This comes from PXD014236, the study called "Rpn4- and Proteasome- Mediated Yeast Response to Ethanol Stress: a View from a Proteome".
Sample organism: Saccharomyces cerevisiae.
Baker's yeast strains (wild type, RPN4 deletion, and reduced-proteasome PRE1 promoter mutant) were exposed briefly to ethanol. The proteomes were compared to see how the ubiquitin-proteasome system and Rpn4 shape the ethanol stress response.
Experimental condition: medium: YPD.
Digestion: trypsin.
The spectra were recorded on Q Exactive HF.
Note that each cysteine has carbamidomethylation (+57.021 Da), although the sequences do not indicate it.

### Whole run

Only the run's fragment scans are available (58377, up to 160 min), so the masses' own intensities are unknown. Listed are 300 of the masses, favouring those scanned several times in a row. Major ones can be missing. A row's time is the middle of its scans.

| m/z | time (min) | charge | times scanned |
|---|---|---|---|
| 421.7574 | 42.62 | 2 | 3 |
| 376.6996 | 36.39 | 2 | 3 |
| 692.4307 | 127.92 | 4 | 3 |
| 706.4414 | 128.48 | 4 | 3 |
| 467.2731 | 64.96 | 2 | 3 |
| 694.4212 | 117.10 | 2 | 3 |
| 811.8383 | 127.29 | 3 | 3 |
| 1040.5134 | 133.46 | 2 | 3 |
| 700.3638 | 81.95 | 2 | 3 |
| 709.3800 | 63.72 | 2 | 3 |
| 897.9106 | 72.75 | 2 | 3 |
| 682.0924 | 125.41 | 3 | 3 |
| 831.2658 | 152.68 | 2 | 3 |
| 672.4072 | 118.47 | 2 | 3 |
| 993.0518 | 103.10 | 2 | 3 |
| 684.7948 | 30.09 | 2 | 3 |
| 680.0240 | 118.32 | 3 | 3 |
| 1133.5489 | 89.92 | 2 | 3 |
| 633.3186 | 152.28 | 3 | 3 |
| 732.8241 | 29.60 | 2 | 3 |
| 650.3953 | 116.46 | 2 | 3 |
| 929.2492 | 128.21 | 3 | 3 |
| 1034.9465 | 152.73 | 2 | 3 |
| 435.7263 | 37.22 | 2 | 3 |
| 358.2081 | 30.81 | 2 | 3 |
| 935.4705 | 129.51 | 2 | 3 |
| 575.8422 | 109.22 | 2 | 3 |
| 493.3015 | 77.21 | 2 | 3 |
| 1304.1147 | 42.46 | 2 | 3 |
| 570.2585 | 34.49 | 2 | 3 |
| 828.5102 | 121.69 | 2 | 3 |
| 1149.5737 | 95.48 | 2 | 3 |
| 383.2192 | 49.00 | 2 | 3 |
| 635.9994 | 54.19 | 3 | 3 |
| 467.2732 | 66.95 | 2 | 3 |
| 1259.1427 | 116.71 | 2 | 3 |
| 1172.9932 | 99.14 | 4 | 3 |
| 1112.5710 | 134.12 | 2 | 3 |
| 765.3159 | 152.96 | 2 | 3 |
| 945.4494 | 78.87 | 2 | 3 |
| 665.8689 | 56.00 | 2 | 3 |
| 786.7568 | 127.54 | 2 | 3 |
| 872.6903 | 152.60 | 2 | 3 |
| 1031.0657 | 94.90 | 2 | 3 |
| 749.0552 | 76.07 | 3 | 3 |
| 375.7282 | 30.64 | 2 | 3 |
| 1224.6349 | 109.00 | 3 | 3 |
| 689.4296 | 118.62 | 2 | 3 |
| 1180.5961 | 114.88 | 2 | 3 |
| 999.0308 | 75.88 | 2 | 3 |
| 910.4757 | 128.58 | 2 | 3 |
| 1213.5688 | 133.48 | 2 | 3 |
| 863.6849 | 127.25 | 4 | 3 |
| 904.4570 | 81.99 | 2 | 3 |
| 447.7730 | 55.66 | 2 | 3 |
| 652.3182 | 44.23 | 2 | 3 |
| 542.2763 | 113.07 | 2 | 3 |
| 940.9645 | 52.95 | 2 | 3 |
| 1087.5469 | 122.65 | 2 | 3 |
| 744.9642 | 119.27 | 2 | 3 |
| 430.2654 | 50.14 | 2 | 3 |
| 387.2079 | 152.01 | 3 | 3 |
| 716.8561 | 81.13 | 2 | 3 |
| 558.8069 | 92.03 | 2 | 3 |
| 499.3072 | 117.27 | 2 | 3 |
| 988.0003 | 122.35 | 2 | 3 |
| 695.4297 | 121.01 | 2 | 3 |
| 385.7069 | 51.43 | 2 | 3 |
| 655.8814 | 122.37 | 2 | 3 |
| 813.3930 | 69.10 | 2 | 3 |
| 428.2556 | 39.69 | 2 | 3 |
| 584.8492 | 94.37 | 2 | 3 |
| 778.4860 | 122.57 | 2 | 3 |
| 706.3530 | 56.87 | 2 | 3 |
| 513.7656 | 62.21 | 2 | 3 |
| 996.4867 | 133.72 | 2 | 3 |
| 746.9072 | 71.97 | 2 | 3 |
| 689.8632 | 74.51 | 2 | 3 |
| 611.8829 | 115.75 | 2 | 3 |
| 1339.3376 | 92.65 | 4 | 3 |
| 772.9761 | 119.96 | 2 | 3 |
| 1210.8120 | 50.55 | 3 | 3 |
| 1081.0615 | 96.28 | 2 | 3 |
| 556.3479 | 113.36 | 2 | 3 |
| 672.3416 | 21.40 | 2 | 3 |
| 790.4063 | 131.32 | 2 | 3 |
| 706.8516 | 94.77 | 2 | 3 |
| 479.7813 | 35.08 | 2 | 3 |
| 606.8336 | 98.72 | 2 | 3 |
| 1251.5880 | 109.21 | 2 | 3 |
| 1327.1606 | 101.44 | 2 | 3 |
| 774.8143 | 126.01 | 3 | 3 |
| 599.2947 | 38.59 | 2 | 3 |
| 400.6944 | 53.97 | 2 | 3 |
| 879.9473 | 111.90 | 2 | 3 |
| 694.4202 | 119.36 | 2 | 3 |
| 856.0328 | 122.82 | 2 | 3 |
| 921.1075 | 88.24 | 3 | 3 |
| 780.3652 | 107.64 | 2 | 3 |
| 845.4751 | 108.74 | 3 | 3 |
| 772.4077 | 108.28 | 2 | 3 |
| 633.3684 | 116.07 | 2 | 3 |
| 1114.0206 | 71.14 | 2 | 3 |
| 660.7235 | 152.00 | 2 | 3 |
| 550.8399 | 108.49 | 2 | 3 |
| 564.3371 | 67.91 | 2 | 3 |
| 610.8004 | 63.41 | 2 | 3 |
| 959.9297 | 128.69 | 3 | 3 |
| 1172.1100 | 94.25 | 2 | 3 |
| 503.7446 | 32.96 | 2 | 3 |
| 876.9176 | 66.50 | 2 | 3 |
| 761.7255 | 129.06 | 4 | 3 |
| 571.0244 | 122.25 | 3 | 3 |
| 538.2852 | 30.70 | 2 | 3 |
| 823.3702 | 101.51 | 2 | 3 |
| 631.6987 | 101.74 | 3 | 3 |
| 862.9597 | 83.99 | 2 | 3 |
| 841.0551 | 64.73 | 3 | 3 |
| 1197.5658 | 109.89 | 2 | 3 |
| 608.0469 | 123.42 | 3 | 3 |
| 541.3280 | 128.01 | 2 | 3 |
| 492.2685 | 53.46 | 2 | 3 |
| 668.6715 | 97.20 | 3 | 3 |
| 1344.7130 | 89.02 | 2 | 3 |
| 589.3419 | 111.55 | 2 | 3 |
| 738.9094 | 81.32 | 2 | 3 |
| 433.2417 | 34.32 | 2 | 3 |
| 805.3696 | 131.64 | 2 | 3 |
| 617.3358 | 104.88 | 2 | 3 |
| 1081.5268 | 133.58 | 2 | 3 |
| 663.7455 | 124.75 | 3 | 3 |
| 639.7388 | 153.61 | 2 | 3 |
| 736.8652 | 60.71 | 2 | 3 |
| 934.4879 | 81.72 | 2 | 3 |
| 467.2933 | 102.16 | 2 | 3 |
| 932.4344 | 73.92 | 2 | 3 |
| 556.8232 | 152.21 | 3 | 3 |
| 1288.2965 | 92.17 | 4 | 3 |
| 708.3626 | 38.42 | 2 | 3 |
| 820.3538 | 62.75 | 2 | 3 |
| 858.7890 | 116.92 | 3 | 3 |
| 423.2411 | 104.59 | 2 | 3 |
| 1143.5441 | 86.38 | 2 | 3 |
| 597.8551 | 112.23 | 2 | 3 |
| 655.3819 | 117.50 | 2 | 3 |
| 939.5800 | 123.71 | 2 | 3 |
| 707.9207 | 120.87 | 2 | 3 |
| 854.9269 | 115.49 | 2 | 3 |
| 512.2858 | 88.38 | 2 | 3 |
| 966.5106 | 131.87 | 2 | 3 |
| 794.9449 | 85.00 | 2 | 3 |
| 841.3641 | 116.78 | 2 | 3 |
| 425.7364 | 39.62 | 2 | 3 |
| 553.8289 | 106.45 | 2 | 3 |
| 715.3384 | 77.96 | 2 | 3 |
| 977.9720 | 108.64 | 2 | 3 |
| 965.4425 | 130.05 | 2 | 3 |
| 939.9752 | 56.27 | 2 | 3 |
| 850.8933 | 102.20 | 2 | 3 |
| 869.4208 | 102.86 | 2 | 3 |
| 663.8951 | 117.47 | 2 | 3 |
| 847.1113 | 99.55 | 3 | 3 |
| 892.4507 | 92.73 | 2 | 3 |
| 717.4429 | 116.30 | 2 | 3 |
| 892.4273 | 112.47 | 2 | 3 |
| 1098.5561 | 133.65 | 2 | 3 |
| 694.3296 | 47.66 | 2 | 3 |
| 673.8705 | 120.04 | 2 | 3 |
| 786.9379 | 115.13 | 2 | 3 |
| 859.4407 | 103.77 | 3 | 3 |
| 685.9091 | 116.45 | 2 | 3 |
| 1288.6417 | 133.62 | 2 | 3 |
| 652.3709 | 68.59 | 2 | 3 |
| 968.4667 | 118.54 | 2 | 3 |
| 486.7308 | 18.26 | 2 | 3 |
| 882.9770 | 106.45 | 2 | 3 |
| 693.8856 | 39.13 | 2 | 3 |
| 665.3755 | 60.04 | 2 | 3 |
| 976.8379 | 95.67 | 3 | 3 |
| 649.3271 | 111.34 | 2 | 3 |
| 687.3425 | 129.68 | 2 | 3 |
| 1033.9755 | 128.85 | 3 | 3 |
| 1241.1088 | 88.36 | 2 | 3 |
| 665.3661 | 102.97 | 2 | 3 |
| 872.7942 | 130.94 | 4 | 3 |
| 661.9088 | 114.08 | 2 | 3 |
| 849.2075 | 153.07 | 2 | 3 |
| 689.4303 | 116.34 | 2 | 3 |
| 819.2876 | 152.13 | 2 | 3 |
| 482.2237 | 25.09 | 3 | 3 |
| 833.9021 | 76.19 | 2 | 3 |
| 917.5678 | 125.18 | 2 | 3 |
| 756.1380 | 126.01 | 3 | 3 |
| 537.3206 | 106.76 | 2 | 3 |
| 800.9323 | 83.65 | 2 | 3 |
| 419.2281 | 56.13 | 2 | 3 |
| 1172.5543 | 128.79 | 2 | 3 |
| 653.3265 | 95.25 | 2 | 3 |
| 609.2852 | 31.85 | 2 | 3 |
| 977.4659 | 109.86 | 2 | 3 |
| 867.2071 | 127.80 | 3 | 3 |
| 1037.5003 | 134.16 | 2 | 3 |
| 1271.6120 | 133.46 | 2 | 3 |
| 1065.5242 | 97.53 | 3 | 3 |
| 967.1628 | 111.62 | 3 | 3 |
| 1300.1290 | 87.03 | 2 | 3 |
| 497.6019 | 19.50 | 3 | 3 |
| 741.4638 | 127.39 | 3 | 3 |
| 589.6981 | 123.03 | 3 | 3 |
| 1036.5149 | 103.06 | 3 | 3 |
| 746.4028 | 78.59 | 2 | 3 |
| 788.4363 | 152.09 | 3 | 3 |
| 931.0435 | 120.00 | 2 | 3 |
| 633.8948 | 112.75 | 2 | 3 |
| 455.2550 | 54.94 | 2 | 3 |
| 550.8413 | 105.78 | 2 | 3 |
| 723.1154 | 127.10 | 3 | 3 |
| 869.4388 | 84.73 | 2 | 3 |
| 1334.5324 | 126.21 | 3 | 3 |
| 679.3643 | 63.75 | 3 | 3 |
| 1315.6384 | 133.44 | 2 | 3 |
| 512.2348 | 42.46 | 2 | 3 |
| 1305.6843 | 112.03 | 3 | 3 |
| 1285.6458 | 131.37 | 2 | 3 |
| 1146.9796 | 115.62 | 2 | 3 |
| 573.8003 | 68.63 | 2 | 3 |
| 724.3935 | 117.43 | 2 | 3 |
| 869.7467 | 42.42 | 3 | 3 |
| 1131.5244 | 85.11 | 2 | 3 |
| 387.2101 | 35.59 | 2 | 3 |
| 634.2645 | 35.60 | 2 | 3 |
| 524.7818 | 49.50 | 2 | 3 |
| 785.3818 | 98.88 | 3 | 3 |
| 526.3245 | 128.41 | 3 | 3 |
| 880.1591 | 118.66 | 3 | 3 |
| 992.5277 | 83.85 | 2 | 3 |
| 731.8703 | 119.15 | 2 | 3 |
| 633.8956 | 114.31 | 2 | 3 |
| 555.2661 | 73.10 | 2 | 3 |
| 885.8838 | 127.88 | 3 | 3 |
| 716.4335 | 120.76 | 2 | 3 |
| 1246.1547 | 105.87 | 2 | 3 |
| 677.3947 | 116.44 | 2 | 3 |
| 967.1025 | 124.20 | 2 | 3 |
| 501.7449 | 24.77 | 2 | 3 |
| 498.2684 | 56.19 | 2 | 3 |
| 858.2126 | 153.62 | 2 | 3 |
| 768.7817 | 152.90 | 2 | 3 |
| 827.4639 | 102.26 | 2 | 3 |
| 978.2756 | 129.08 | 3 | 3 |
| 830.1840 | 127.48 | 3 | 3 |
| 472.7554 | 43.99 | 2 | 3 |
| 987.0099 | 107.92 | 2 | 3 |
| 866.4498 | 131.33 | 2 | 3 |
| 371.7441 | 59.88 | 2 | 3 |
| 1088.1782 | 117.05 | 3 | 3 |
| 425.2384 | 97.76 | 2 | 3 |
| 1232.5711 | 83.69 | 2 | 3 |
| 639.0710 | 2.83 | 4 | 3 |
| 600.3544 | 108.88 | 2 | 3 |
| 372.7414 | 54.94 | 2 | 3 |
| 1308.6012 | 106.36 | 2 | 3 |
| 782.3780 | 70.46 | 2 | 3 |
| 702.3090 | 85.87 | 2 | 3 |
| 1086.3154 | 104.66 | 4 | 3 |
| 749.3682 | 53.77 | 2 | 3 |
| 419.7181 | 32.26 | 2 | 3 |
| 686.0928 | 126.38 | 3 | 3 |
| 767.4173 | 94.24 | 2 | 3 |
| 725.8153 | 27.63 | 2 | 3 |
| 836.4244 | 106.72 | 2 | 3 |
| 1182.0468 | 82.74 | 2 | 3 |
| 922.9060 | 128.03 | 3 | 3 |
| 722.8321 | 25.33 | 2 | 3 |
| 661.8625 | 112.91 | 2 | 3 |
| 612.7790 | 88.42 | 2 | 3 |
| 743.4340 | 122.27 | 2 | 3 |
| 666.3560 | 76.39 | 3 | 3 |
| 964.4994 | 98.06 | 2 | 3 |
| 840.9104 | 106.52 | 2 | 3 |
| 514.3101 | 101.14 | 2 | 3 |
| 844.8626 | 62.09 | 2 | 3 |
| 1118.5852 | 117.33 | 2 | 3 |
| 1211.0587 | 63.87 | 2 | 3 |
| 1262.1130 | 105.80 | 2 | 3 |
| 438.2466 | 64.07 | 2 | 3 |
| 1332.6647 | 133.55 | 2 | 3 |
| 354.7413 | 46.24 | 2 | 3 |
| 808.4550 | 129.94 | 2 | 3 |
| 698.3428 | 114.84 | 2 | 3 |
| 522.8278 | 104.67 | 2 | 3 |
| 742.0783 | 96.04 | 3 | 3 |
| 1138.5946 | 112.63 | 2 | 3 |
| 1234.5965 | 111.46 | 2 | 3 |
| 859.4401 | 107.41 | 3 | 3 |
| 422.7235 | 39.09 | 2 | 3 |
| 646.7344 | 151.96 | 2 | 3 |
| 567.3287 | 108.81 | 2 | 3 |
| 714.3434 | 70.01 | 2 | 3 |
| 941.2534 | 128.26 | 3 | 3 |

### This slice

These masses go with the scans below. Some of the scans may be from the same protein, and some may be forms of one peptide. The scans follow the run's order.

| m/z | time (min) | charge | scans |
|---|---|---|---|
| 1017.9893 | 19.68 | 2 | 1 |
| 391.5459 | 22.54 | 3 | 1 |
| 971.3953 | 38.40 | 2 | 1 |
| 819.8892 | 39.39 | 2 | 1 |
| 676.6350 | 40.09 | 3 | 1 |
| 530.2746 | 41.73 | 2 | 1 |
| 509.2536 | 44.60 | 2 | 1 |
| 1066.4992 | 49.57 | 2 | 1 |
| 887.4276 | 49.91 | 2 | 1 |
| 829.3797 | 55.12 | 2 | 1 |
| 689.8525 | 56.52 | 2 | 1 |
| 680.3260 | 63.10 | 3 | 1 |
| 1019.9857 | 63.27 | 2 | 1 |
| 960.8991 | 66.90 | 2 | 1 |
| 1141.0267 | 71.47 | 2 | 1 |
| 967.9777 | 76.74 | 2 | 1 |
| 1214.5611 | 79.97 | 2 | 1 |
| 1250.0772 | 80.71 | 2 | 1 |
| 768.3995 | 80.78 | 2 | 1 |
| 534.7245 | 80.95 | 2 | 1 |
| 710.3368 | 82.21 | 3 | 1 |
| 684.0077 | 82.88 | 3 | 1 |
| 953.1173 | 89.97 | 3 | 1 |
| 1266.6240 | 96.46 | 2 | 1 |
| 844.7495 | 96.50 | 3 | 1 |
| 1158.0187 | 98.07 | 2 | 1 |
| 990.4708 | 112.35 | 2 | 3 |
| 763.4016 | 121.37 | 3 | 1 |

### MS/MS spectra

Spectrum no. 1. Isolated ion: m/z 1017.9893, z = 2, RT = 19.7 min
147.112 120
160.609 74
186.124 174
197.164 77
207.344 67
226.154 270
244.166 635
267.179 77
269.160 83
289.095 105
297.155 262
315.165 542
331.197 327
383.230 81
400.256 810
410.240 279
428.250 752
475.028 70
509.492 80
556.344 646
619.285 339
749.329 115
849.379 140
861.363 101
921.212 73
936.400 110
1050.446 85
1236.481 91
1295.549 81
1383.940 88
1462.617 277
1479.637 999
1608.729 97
Peptide call: KGEIKPSSGTNSTECQSPK, probability 90% or GKEIKPSSGTNSTECQSPK, probability 5%
The order of two neighbouring residues is in doubt.
Protein: 5'-3' exoribonuclease 1 (XRN1, P22147)
Ion assignments for the leading candidate: 1479.64: y14+, 400.26: a4+, 428.25: b4+, 556.34: b5+, 244.17: y2+, 315.17: b3+, 619.29: y5+, 331.20: y3+, 410.24: b4-H2O+, 1462.62: y14-NH3+, 226.15: y2-H2O+, 297.16: b3-H2O+, 186.12: b2+, 849.38: y7+, 147.11: y1+, 936.40: y8+, 289.10: int. CQ, 1050.45: y9+, 1295.55: y12+

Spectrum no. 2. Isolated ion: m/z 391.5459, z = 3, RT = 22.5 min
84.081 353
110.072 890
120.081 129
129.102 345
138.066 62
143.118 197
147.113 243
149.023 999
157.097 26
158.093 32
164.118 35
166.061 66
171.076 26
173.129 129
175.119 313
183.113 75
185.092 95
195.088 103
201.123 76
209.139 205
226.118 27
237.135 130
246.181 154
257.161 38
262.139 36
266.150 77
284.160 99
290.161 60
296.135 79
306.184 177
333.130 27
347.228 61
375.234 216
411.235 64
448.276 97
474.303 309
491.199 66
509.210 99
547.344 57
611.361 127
Peptide call: TGHGSSVVTTVK, probability 99%
Protein: Actin-interacting protein 1 (AIP1, P46680)
Ion assignments: 110.07: H immonium, 84.08: K-NH3 immonium, 129.10: y1-H2O+, 147.11: y1+, 246.18: y2+, 509.21: b6-H2O+, 448.28: y4+, 296.14: b3+, 347.23: y3+, 547.34: y5+

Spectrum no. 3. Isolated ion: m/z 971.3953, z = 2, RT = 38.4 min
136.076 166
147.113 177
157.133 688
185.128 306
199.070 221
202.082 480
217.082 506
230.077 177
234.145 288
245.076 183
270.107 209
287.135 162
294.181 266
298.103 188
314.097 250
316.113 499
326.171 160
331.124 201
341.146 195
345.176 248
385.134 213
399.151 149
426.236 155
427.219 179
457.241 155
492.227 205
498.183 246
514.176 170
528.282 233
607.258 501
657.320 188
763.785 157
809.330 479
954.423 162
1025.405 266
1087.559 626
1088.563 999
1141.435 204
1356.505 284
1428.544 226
Peptide call: ALNSEASEDSEAMDEESK, probability 90%
Protein: Glycolipid 2-alpha-mannosyltransferase (KRE2, P27809)
Ion assignments: 157.13: a2+, 607.26: y5+, 809.33: y7+, 185.13: b2+, 234.15: y2+, 1356.51: y12+, 1025.41: y9+, 345.18: y3-H2O+, 492.23: y4+, 331.12: int. NSE, 147.11: y1+

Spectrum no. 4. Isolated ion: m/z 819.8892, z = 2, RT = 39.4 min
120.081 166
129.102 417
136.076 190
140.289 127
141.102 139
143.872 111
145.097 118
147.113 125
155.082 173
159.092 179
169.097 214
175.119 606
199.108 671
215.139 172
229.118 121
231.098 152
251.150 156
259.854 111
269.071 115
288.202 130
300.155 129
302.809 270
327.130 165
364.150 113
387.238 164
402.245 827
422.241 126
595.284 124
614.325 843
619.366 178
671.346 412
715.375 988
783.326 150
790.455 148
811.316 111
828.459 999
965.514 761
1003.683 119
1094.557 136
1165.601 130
Peptide call: ATEGDAEHITPDNLR, probability 99%
Protein: Acetyl-coenzyme A synthetase 2 (ACS2, P52910)
Ion assignments: 828.46: y7+, 715.38: y6+, 614.33: y5+, 402.25: y3+, 965.51: y8+, 199.11: int. TP, 175.12: y1+, 155.08: b2-H2O+, 215.14: int. IT, 327.13: int. PDN, 251.15: int. HI, 231.10: int. TE, 783.33: a8+, 1094.56: y9+, 288.20: y2+, 1165.60: y10+, 145.10: a2+, 811.32: b8+

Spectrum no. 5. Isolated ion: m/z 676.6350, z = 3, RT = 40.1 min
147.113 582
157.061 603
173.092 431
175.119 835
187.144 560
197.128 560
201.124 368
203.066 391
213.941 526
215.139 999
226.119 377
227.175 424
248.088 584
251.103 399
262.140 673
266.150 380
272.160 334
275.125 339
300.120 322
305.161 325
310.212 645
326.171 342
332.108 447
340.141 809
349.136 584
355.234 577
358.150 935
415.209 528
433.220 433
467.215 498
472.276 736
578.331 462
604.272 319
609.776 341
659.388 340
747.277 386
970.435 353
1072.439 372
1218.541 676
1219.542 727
Peptide call: SDIGYHHPPYDNCPLDK, probability 85%
Protein: Glycolipid 2-alpha-mannosyltransferase (KRE2, P27809)
Ion assignments: 472.28: y4+, 1219.54: y10+ isotope, 1218.54: y10+, 262.14: y2+, 147.11: y1+, 203.07: b2+, 609.78: y10++

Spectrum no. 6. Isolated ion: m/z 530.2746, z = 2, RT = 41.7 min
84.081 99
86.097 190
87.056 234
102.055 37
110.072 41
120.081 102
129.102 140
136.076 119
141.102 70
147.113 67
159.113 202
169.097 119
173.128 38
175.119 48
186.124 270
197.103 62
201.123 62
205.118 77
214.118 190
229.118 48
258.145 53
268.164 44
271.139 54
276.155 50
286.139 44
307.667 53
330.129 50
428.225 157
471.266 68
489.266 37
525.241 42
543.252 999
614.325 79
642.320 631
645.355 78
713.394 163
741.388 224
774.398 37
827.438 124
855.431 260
Peptide call: GRVDDVVNVS, probability 99%
Protein: Acetyl-coenzyme A synthetase 2 (ACS2, P52910) (or a close relative)
Ion assignments: 543.25: b5+, 642.32: b6+, 186.12: int. VN-CO, 855.43: b8+, 87.06: N immonium, 741.39: b7+, 214.12: int. VN, 713.39: a7+, 428.23: b4+, 827.44: a8+, 614.33: a6+, 205.12: y2+, 197.10: b2-NH3+, 330.13: int. VDD, 525.24: b5-H2O+

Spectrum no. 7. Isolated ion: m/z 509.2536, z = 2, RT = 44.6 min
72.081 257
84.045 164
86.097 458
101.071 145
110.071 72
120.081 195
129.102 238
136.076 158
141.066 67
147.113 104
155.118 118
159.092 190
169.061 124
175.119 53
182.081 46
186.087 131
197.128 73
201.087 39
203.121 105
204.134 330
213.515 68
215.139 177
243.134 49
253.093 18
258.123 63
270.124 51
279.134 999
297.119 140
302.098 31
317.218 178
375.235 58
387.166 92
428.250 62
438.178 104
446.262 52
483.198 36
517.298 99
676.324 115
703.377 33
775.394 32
Peptide call: EGQWAEIGK, probability 99%
Protein: DNA-binding protein REB1 (REB1, P21538)
Ion assignments: 86.10: L/I immonium, 204.13: y2+, 129.10: y1-H2O+, 159.09: W immonium, 317.22: y3+, 84.05: E-H2O immonium, 101.07: Q immonium, 297.12: b3-H2O+, 169.06: b2-H2O+, 147.11: y1+, 517.30: y5+, 387.17: int. WAE, 428.25: y4-H2O+, 446.26: y4+, 483.20: b4-H2O+, 703.38: y6+

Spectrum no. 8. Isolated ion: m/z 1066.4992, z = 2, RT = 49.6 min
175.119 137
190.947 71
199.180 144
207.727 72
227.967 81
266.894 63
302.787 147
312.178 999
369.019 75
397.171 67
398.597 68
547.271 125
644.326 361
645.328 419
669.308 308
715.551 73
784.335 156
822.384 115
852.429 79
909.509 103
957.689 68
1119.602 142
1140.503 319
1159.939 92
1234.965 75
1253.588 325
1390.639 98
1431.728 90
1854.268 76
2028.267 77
Peptide call: LLEEEQHLLQDDQNDHR, probability 90%
Protein: DNA-binding protein REB1 (REB1, P21538)
Ion assignments: 312.18: y2+, 1253.59: y10+, 1140.50: y9+, 669.31: y5+, 784.34: y6+, 199.18: a2+, 175.12: y1+, 1390.64: y11+

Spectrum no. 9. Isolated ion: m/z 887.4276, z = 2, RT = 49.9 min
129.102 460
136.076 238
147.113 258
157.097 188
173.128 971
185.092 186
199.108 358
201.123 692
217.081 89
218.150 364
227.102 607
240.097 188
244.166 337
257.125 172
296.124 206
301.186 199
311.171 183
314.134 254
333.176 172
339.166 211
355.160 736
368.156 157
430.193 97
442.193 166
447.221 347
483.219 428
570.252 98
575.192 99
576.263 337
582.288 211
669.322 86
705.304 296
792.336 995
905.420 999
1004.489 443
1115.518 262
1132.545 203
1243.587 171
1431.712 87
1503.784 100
Peptide call: SISPEQQVISEENDAK, probability 99%
Protein: Glycolipid 2-alpha-mannosyltransferase (KRE2, P27809)
Ion assignments: 905.42: y8+, 792.34: y7+, 173.13: a2+, 355.16: int. PEQ, 201.12: b2+, 227.10: int. PE, 129.10: y1-H2O+, 1004.49: y9+, 483.22: int. PEQQ, 218.15: y2+, 199.11: int. PE-CO, 447.22: y4+, 576.26: y5+, 705.30: y6+, 1115.52: y10-NH3+, 147.11: y1+, 314.13: int. SPE, 582.29: int. PEQQV, 296.12: int. SPE-H2O, 1132.55: y10+, 157.10: int. SP-CO, 185.09: int. SP, 333.18: y3+, 257.13: int. QQ, 1243.59: y11-NH3+, 442.19: int. SPEQ, 430.19: y4-NH3+, 217.08: int. SE

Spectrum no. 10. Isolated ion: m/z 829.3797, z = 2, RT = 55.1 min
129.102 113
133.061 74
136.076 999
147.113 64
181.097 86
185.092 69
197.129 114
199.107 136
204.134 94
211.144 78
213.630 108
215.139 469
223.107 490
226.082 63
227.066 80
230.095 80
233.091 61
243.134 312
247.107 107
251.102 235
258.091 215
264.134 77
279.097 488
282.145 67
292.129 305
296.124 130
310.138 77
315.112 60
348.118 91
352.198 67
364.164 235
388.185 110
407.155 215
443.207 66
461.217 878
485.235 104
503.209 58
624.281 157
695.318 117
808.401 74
Peptide call: SYDPTTNAIAYPCGK, probability 99%
Protein: Actin-interacting protein 1 (AIP1, P46680)
Ion assignments: 136.08: Y immonium, 461.22: y4+, 223.11: a2+, 279.10: int. YD, 251.10: b2+, 364.16: y3+, 258.09: int. PC, 624.28: y5+, 199.11: int. PT, 695.32: y6+, 129.10: y1-H2O+, 388.19: int. TTNA, 485.24: int. PTTNA, 204.13: y2+, 348.12: b3-H2O+, 181.10: int. PT-H2O, 230.10: int. PC-CO, 808.40: y7+, 443.21: y4-H2O+, 147.11: y1+, 233.09: b2-H2O+, 315.11: int. PCG

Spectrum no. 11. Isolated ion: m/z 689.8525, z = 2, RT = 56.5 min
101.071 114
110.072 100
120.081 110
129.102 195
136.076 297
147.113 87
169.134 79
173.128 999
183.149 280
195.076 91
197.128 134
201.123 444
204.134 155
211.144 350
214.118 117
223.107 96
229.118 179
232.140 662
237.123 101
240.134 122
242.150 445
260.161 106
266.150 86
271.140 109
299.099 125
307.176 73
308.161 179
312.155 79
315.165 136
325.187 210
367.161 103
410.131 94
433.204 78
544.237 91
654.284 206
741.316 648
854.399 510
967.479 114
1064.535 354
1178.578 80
Peptide call: TVNPLISGSYDGR, probability 99%
Protein: Actin-interacting protein 1 (AIP1, P46680)
Ion assignments: 173.13: a2+, 232.14: y2+, 741.32: y7+, 854.40: y8+, 201.12: b2+, 1064.54: y10+, 211.14: int. PL, 136.08: Y immonium, 183.15: int. PL-CO, 325.19: int. NPL, 654.28: y6+, 315.17: b3+, 214.12: int. VN, 967.48: y9+, 1178.58: y11+

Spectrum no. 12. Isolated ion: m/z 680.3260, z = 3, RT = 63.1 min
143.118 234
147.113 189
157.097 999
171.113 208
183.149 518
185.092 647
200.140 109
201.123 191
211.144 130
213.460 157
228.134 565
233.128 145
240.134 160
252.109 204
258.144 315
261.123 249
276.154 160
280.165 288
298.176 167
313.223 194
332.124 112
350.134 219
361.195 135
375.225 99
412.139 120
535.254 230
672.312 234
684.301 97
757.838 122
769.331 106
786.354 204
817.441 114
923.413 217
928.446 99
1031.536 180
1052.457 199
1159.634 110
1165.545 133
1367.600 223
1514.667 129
Peptide call: SPLGGIFSDIEHNHCVEK, probability 99%
Protein: 5'-3' exoribonuclease 1 (XRN1, P22147)
Ion assignments: 157.10: a2+, 185.09: b2+, 228.13: int. LGG, 183.15: int. PL-CO, 258.14: y2-H2O+, 280.17: b3-H2O+, 143.12: int. LG-CO, 672.31: y5+, 535.25: y4+, 1367.60: y11+, 350.13: int. FSD, 923.41: y7+, 171.11: int. LG, 252.11: int. HN, 786.35: y6+, 1052.46: y8+, 147.11: y1+, 298.18: b3+, 276.15: y2+, 1165.55: y9+, 211.14: int. PL, 1514.67: y12+, 757.84: y12++, 412.14: int. NHC, 332.12: int. FSD-H2O, 769.33: y6-NH3+, 375.23: y3+, 684.30: y11++

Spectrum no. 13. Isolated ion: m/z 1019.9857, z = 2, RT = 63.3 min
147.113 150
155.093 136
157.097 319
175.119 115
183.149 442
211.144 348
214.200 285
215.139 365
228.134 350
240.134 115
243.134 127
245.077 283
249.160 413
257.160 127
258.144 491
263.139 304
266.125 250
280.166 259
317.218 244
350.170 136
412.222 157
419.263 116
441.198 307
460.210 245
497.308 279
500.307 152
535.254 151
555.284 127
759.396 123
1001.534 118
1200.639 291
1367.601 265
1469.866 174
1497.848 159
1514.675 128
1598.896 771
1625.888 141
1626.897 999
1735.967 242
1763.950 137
The same neutral mass as scan 12, in a different charge state and at about the same time. The peaks in common include scan 12's y1+, y4+, y11+ and y12+.
Peptide call: SPLGGIFSDIEHNHCVEK, probability 90%
Protein: 5'-3' exoribonuclease 1 (XRN1, P22147)
Ion assignments: 258.14: y2-H2O+, 157.10: a2+, 1367.60: y11+, 280.17: b3-H2O+, 412.22: b5+, 535.25: y4+, 147.11: y1+, 1514.68: y12+, 759.40: b8+

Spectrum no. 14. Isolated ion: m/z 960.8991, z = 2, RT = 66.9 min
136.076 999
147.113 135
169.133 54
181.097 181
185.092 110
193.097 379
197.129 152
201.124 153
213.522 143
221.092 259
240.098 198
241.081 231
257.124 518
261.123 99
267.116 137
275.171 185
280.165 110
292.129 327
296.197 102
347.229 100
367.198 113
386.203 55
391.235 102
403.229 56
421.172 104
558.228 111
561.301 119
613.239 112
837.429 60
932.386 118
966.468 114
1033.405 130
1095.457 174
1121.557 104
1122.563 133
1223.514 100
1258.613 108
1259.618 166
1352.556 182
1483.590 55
Peptide call: GYVTDMQHYQEMYQQ, probability 80%
Protein: Acetyl-coenzyme A synthetase 2 (ACS2, P52910), if the peptide is right
Ion assignments: 136.08: Y immonium, 257.12: y2-H2O+, 193.10: a2+, 221.09: b2+, 1352.56: b11+, 1095.46: b9+, 932.39: b8+, 558.23: int. HYQE, 421.17: y3-NH3+, 1223.51: b10+, 1483.59: b12+

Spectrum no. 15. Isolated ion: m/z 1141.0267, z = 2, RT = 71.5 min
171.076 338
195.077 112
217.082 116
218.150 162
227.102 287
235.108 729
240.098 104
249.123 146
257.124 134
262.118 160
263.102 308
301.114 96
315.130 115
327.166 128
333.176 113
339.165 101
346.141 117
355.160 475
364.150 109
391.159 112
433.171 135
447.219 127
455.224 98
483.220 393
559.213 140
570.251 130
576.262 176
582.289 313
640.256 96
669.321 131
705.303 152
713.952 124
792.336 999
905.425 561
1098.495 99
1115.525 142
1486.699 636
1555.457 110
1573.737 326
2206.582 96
Compared with scan 9, the neutral mass is about 507.20 Da heavier. The peaks in common include scan 9's y2+, y3+, y4+, y5+, y6+, y7+ and y8+.
Peptide call: DFTSGSISPEQQVISEENDAK, probability 99%
Protein: Glycolipid 2-alpha-mannosyltransferase (KRE2, P27809)
Ion assignments: 792.34: y7+, 235.11: a2+, 1486.70: y13+, 905.43: y8+, 355.16: int. PEQ, 483.22: int. PEQQ, 1573.74: y14+, 582.29: int. PEQQV, 263.10: b2+, 227.10: int. PE, 576.26: y5+, 218.15: y2+, 705.30: y6+, 249.12: int. FT, 1115.53: y10-NH3+, 433.17: b4-H2O+, 257.12: int. QQ, 447.22: y4+, 346.14: b3-H2O+, 217.08: int. SE, 333.18: y3+, 364.15: b3+, 301.11: int. NDA

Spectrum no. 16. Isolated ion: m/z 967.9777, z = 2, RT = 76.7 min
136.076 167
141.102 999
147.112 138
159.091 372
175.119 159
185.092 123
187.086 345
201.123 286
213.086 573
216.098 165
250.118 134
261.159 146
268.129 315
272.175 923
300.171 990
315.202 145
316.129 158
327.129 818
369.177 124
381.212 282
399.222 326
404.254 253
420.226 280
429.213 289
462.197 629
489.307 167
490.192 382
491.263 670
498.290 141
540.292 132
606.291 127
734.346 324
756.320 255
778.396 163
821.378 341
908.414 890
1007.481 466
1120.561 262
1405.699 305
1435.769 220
Peptide call: LWETPSTLVSSGADACIK, probability 99%
Protein: Actin-interacting protein 1 (AIP1, P46680)
Ion assignments: 300.17: b2+, 272.18: a2+, 908.41: y9+, 491.26: y4+, 1007.48: y10+, 159.09: W immonium, 821.38: y8+, 399.22: int. PSTL, 734.35: y7+, 1405.70: y14+, 429.21: b3+, 420.23: y3+, 1120.56: y11+, 216.10: int. SGA, 316.13: int. WE, 498.29: int. PSTLV, 147.11: y1+, 606.29: y5+, 185.09: int. PS

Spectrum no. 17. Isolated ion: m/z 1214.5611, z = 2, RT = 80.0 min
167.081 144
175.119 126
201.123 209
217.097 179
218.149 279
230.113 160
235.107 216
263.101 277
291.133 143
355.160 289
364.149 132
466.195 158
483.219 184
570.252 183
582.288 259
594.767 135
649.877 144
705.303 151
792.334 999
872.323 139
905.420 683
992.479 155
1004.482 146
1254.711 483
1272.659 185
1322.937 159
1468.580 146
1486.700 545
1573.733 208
Against scan 15, this peptide measures about 147.07 Da heavier. The peaks in common include that scan's y2+, y6+, y7+, y8+, y13+ and y14+.
Peptide call: FDFTSGSISPEQQVISEENDAK, probability 90%
Protein: Glycolipid 2-alpha-mannosyltransferase (KRE2, P27809)
Ion assignments: 792.33: y7+, 905.42: y8+, 1486.70: y13+, 355.16: int. PEQ, 218.15: y2+, 263.10: b2+, 582.29: int. PEQQV, 235.11: a2+, 201.12: y2-NH3+, 1573.73: y14+, 483.22: int. PEQQ, 705.30: y6+, 1004.48: y9+, 364.15: int. DFT

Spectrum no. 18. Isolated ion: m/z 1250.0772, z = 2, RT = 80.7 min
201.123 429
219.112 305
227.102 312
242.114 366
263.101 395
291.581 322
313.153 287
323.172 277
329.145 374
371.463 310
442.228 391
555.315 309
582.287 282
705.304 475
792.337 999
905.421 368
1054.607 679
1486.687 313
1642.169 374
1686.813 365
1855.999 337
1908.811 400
Compared with scan 17, this peptide measures about 71.03 Da heavier. The peaks in common include scan 17's y6+, y7+, y8+ and y13+.
Peptide call: AFDFTSGSISPEQQVISEENDAK, probability 90%
Protein: Glycolipid 2-alpha-mannosyltransferase (KRE2, P27809)
Ion assignments: 792.34: y7+, 705.30: y6+, 201.12: y2-NH3+, 905.42: y8+, 1686.81: y15+, 1486.69: y13+, 219.11: b2+, 582.29: int. PEQQV

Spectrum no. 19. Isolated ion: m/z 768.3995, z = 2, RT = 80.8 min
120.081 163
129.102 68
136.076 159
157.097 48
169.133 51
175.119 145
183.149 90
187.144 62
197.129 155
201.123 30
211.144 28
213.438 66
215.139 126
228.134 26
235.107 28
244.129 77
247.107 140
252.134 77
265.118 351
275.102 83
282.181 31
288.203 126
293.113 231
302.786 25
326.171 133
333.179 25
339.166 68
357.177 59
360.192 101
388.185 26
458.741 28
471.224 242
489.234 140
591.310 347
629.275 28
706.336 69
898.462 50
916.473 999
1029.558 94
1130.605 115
Peptide call: EYITIPLDSSEIR, probability 99%
Protein: 5'-3' exoribonuclease 1 (XRN1, P22147)
Ion assignments: 916.47: y8+, 265.12: a2+, 591.31: y5+, 293.11: b2+, 136.08: Y immonium, 197.13: int. IT-H2O, 175.12: y1+, 489.23: b4-H2O+, 326.17: int. PLD, 215.14: int. IT, 288.20: y2+, 1130.61: y10+, 1029.56: y9+, 183.15: int. IP-CO, 275.10: b2-H2O+, 706.34: y6+, 187.14: int. IT-CO, 898.46: y8-H2O+, 629.28: int. PLDSSE, 211.14: int. IP, 458.74: y8++, 388.19: b3-H2O+

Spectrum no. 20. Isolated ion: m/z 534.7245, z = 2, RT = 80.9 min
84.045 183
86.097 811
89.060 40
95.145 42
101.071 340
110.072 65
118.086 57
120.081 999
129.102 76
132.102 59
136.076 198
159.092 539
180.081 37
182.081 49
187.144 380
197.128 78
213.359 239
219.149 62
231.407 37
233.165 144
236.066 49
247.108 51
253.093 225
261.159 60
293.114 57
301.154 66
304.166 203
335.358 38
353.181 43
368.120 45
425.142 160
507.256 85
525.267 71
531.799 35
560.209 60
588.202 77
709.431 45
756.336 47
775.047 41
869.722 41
Peptide call: DHDGYYWI, probability 75%
Protein: Acetyl-coenzyme A synthetase 2 (ACS2, P52910), if the peptide is right
Ion assignments: 86.10: L/I immonium, 159.09: W immonium, 253.09: b2+, 136.08: Y immonium, 425.14: b4+, 588.20: b5+, 110.07: H immonium, 560.21: a5+, 132.10: y1+, 368.12: b3+

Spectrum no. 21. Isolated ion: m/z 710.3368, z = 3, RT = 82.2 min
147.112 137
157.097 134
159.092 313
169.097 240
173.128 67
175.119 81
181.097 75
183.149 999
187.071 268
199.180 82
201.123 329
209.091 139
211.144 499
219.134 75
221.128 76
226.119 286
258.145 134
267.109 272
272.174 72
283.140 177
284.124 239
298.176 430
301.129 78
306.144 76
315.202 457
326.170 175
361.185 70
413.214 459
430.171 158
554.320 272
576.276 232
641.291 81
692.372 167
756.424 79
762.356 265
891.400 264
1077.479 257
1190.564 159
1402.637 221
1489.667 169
Peptide call: GSVGEPISPDLWEWYHEK, probability 98%
Protein: Acetyl-coenzyme A synthetase 2 (ACS2, P52910)
Ion assignments: 413.21: y3+, 298.18: int. PIS, 159.09: W immonium, 226.12: b3-H2O+, 762.36: y5+, 891.40: y6+, 1077.48: y7+, 284.12: int. GEP, 576.28: y4+, 1402.64: y10+, 283.14: b4-H2O+, 326.17: int. PDL, 1489.67: y11+, 1190.56: y8+, 430.17: int. YHE, 147.11: y1+, 258.15: y2-H2O+, 641.29: int. PDLWE

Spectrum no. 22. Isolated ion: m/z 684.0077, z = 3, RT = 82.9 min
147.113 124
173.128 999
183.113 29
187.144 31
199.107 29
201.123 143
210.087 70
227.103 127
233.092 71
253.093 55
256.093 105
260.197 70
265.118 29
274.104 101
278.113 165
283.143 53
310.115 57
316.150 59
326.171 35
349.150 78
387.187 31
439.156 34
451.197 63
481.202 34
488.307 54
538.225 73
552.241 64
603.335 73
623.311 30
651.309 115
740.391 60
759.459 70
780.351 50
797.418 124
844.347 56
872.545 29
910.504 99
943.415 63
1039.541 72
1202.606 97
Peptide call: SLDGTLNFYELGHDEVLK, probability 99%
Protein: Actin-interacting protein 1 (AIP1, P46680)
Ion assignments: 173.13: a2+, 201.12: b2+, 147.11: y1+, 797.42: y7+, 256.09: int. DGT-H2O, 274.10: int. DGT, 910.50: y8+, 1202.61: y10+, 603.34: y5+, 1039.54: y9+, 260.20: y2+, 740.39: y6+, 316.15: b3+, 310.12: int. GHD, 253.09: int. HD, 488.31: y4+, 439.16: int. GHDE, 481.20: int. HDEV, 387.19: int. LDGT, 183.11: b2-H2O+

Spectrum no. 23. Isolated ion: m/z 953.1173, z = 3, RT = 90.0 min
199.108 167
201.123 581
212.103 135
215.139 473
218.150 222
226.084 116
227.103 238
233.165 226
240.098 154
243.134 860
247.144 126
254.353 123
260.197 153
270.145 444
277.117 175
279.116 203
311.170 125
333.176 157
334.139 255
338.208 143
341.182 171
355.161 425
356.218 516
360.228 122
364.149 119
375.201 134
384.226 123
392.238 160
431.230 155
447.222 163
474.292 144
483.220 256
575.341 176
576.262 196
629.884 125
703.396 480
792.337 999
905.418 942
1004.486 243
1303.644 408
Against scan 17, this peptide measures about 429.22 Da heavier. The peaks in common include that scan's y2+, y7+, y8+ and y9+.
Peptide call: SISAAFDFTSGSISPEQQVISEENDAK, probability 90%
Protein: Glycolipid 2-alpha-mannosyltransferase (KRE2, P27809)
Ion assignments: 792.34: y7+, 905.42: y8+, 201.12: b2+, 270.15: b3-H2O+, 355.16: int. PEQ, 483.22: int. PEQQ, 334.14: int. AFD, 1004.49: y9+, 218.15: y2+, 576.26: y5+, 341.18: b4-H2O+, 447.22: y4+, 333.18: y3+, 364.15: int. DFT

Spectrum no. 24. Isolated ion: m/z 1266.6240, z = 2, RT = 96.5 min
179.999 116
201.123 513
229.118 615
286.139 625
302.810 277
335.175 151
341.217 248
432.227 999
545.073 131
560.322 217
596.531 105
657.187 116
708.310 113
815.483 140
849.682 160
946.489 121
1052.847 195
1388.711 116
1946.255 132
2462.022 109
Peptide call: DLGITEDSQVDWDELAALKPGMK isolated at M+1, probability 90%
Protein: DNA-binding protein REB1 (REB1, P21538)
Ion assignments: 432.23: y4+, 286.14: b3+, 229.12: b2+, 201.12: a2+, 560.32: y5+, 335.18: y3+, 815.48: y8+

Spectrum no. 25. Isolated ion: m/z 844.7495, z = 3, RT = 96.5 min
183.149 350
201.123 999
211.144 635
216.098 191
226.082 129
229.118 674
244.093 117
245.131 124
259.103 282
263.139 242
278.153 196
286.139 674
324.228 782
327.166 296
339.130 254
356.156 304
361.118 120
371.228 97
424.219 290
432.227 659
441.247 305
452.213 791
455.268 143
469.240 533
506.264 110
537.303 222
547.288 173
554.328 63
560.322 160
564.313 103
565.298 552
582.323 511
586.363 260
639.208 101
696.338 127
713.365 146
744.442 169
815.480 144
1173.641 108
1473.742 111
Peptide call: DLGITEDSQVDWDELAALKPGMK isolated at M+1, probability 90%
Protein: DNA-binding protein REB1 (REB1, P21538)
Ion assignments: 201.12: a2+, 286.14: b3+, 229.12: b2+, 432.23: y4+, 278.15: y2+, 744.44: y7+, 560.32: y5+, 815.48: y8+, 1473.74: y13+

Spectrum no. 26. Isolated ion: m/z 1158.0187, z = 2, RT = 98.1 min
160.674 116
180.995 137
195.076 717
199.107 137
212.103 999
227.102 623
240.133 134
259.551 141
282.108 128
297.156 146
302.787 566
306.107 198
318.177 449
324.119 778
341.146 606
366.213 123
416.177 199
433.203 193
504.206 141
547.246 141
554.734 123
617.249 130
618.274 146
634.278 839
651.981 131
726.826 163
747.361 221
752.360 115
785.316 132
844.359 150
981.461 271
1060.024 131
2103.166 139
Peptide call: NPEYLDENNLMSFLSNDNGK isolated at M+1, probability 90%
Protein: Glycolipid 2-alpha-mannosyltransferase (KRE2, P27809)
Ion assignments: 212.10: b2+, 634.28: y6+, 324.12: b3-NH3+, 195.08: b2-NH3+, 227.10: int. PE, 341.15: b3+, 318.18: y3+, 981.46: y9+, 747.36: y7+, 416.18: y4-NH3+, 433.20: y4+, 618.27: int. PEYLD, 547.25: y5+, 504.21: b4+, 199.11: int. PE-CO, 617.25: y6-NH3+

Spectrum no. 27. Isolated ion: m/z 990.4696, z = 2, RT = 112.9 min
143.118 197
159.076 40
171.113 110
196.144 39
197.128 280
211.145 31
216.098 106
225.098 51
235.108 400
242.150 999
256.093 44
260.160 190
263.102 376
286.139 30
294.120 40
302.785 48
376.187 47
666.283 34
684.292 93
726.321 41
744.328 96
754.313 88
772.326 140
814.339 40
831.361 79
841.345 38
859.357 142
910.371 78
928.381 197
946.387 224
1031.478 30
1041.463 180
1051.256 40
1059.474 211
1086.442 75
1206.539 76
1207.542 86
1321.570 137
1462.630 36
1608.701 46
Peptide call: no peptide assigned

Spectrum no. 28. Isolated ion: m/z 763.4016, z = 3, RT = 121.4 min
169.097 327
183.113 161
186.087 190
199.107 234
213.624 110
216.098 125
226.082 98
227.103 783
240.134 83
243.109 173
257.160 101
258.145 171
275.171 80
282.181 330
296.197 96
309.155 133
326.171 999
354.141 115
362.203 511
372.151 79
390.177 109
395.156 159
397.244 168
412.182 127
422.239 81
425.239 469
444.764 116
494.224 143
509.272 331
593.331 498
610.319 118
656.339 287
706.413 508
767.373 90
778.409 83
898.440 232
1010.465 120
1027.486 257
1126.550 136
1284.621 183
Peptide call: ANPEVVPAIISAVENQFFSQK, probability 99%
Protein: Acetyl-coenzyme A synthetase 2 (ACS2, P52910)
Ion assignments: 326.17: int. PEV, 362.20: y3+, 593.33: int. PEVVPA, 425.24: int. PEVV, 509.27: y4+, 282.18: int. PAI, 656.34: y5+, 1027.49: y8+, 898.44: y7+, 186.09: b2+, 1284.62: y11+, 258.15: y2-NH3+, 395.16: b4-NH3+, 494.22: b5-NH3+, 1126.55: y9+, 412.18: b4+, 1010.47: y8-NH3+, 610.32: b6+, 354.14: int. ENQ-H2O, 390.18: int. NQF, 257.16: y2-H2O+, 296.20: int. VVP, 767.37: y6-NH3+, 778.41: b8+, 275.17: y2+, 372.15: int. ENQ

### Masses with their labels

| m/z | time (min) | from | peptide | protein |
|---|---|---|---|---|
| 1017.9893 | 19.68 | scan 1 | KGEIKPSSGTNSTECQSPK | XRN1 |
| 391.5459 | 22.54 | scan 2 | TGHGSSVVTTVK | AIP1 |
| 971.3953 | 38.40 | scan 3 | ALNSEASEDSEAMDEESK | KRE2 |
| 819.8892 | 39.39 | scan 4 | ATEGDAEHITPDNLR | ACS2 |
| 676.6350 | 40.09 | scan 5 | SDIGYHHPPYDNCPLDK | KRE2 |
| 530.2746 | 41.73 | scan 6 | GRVDDVVNVS | ACS2 (or a close relative) |
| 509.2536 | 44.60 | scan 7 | EGQWAEIGK | REB1 |
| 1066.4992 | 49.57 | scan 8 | LLEEEQHLLQDDQNDHR | REB1 |
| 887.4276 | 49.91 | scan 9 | SISPEQQVISEENDAK | KRE2 |
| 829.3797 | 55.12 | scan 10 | SYDPTTNAIAYPCGK | AIP1 |
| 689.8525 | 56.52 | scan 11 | TVNPLISGSYDGR | AIP1 |
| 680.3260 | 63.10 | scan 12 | SPLGGIFSDIEHNHCVEK | XRN1 |
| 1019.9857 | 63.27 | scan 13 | SPLGGIFSDIEHNHCVEK | XRN1 |
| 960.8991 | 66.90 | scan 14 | GYVTDMQHYQEMYQQ (uncertain) | ACS2, if the peptide is right |
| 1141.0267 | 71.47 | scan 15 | DFTSGSISPEQQVISEENDAK | KRE2 |
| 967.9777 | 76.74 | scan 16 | LWETPSTLVSSGADACIK | AIP1 |
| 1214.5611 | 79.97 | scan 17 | FDFTSGSISPEQQVISEENDAK | KRE2 |
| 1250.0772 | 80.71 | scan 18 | AFDFTSGSISPEQQVISEENDAK | KRE2 |
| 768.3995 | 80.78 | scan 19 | EYITIPLDSSEIR | XRN1 |
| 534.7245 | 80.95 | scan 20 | DHDGYYWI (uncertain) | ACS2, if the peptide is right |
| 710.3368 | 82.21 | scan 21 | GSVGEPISPDLWEWYHEK | ACS2 |
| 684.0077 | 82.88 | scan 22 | SLDGTLNFYELGHDEVLK | AIP1 |
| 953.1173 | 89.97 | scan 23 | SISAAFDFTSGSISPEQQVISEENDAK | KRE2 |
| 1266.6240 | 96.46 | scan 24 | DLGITEDSQVDWDELAALKPGMK isolated at M+1 | REB1 |
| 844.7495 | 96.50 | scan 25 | DLGITEDSQVDWDELAALKPGMK isolated at M+1 | REB1 |
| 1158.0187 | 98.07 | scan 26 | NPEYLDENNLMSFLSNDNGK isolated at M+1 | KRE2 |
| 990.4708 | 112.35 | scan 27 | no label | - |
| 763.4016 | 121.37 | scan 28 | ANPEVVPAIISAVENQFFSQK | ACS2 |

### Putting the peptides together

- Scans 1, 12, 13 and 19: 3 peptides of 5'-3' exoribonuclease 1 (XRN1, P22147). These scans cover residues 691-721 and 1494-1512 of its 1528 residues.
- Scans 2, 10, 11, 16 and 22: 5 peptides of Actin-interacting protein 1 (AIP1, P46680). These scans cover residues 25-39, 60-71, 316-333, 346-358 and 591-608 of its 615 residues.
- Scans 3, 5, 9, 15, 17, 18, 23 and 26: 8 peptides of Glycolipid 2-alpha-mannosyltransferase (KRE2, P27809). These scans cover residues 39-65, 71-88, 298-317 and 382-398 of its 442 residues.
- Scans 4, 6, 21 and 28: 4 peptides of Acetyl-coenzyme A synthetase 2 (ACS2, P52910). These scans cover residues 398-415, 530-539, 590-604 and 661-681 of its 683 residues. 1 of the peptides could also come from a close relative. Scans 14 and 20 may belong here too.
- Scans 7, 8, 24 and 25: 3 peptides of DNA-binding protein REB1 (REB1, P21538). These scans cover residues 494-502, 560-576 and 742-764 of its 810 residues.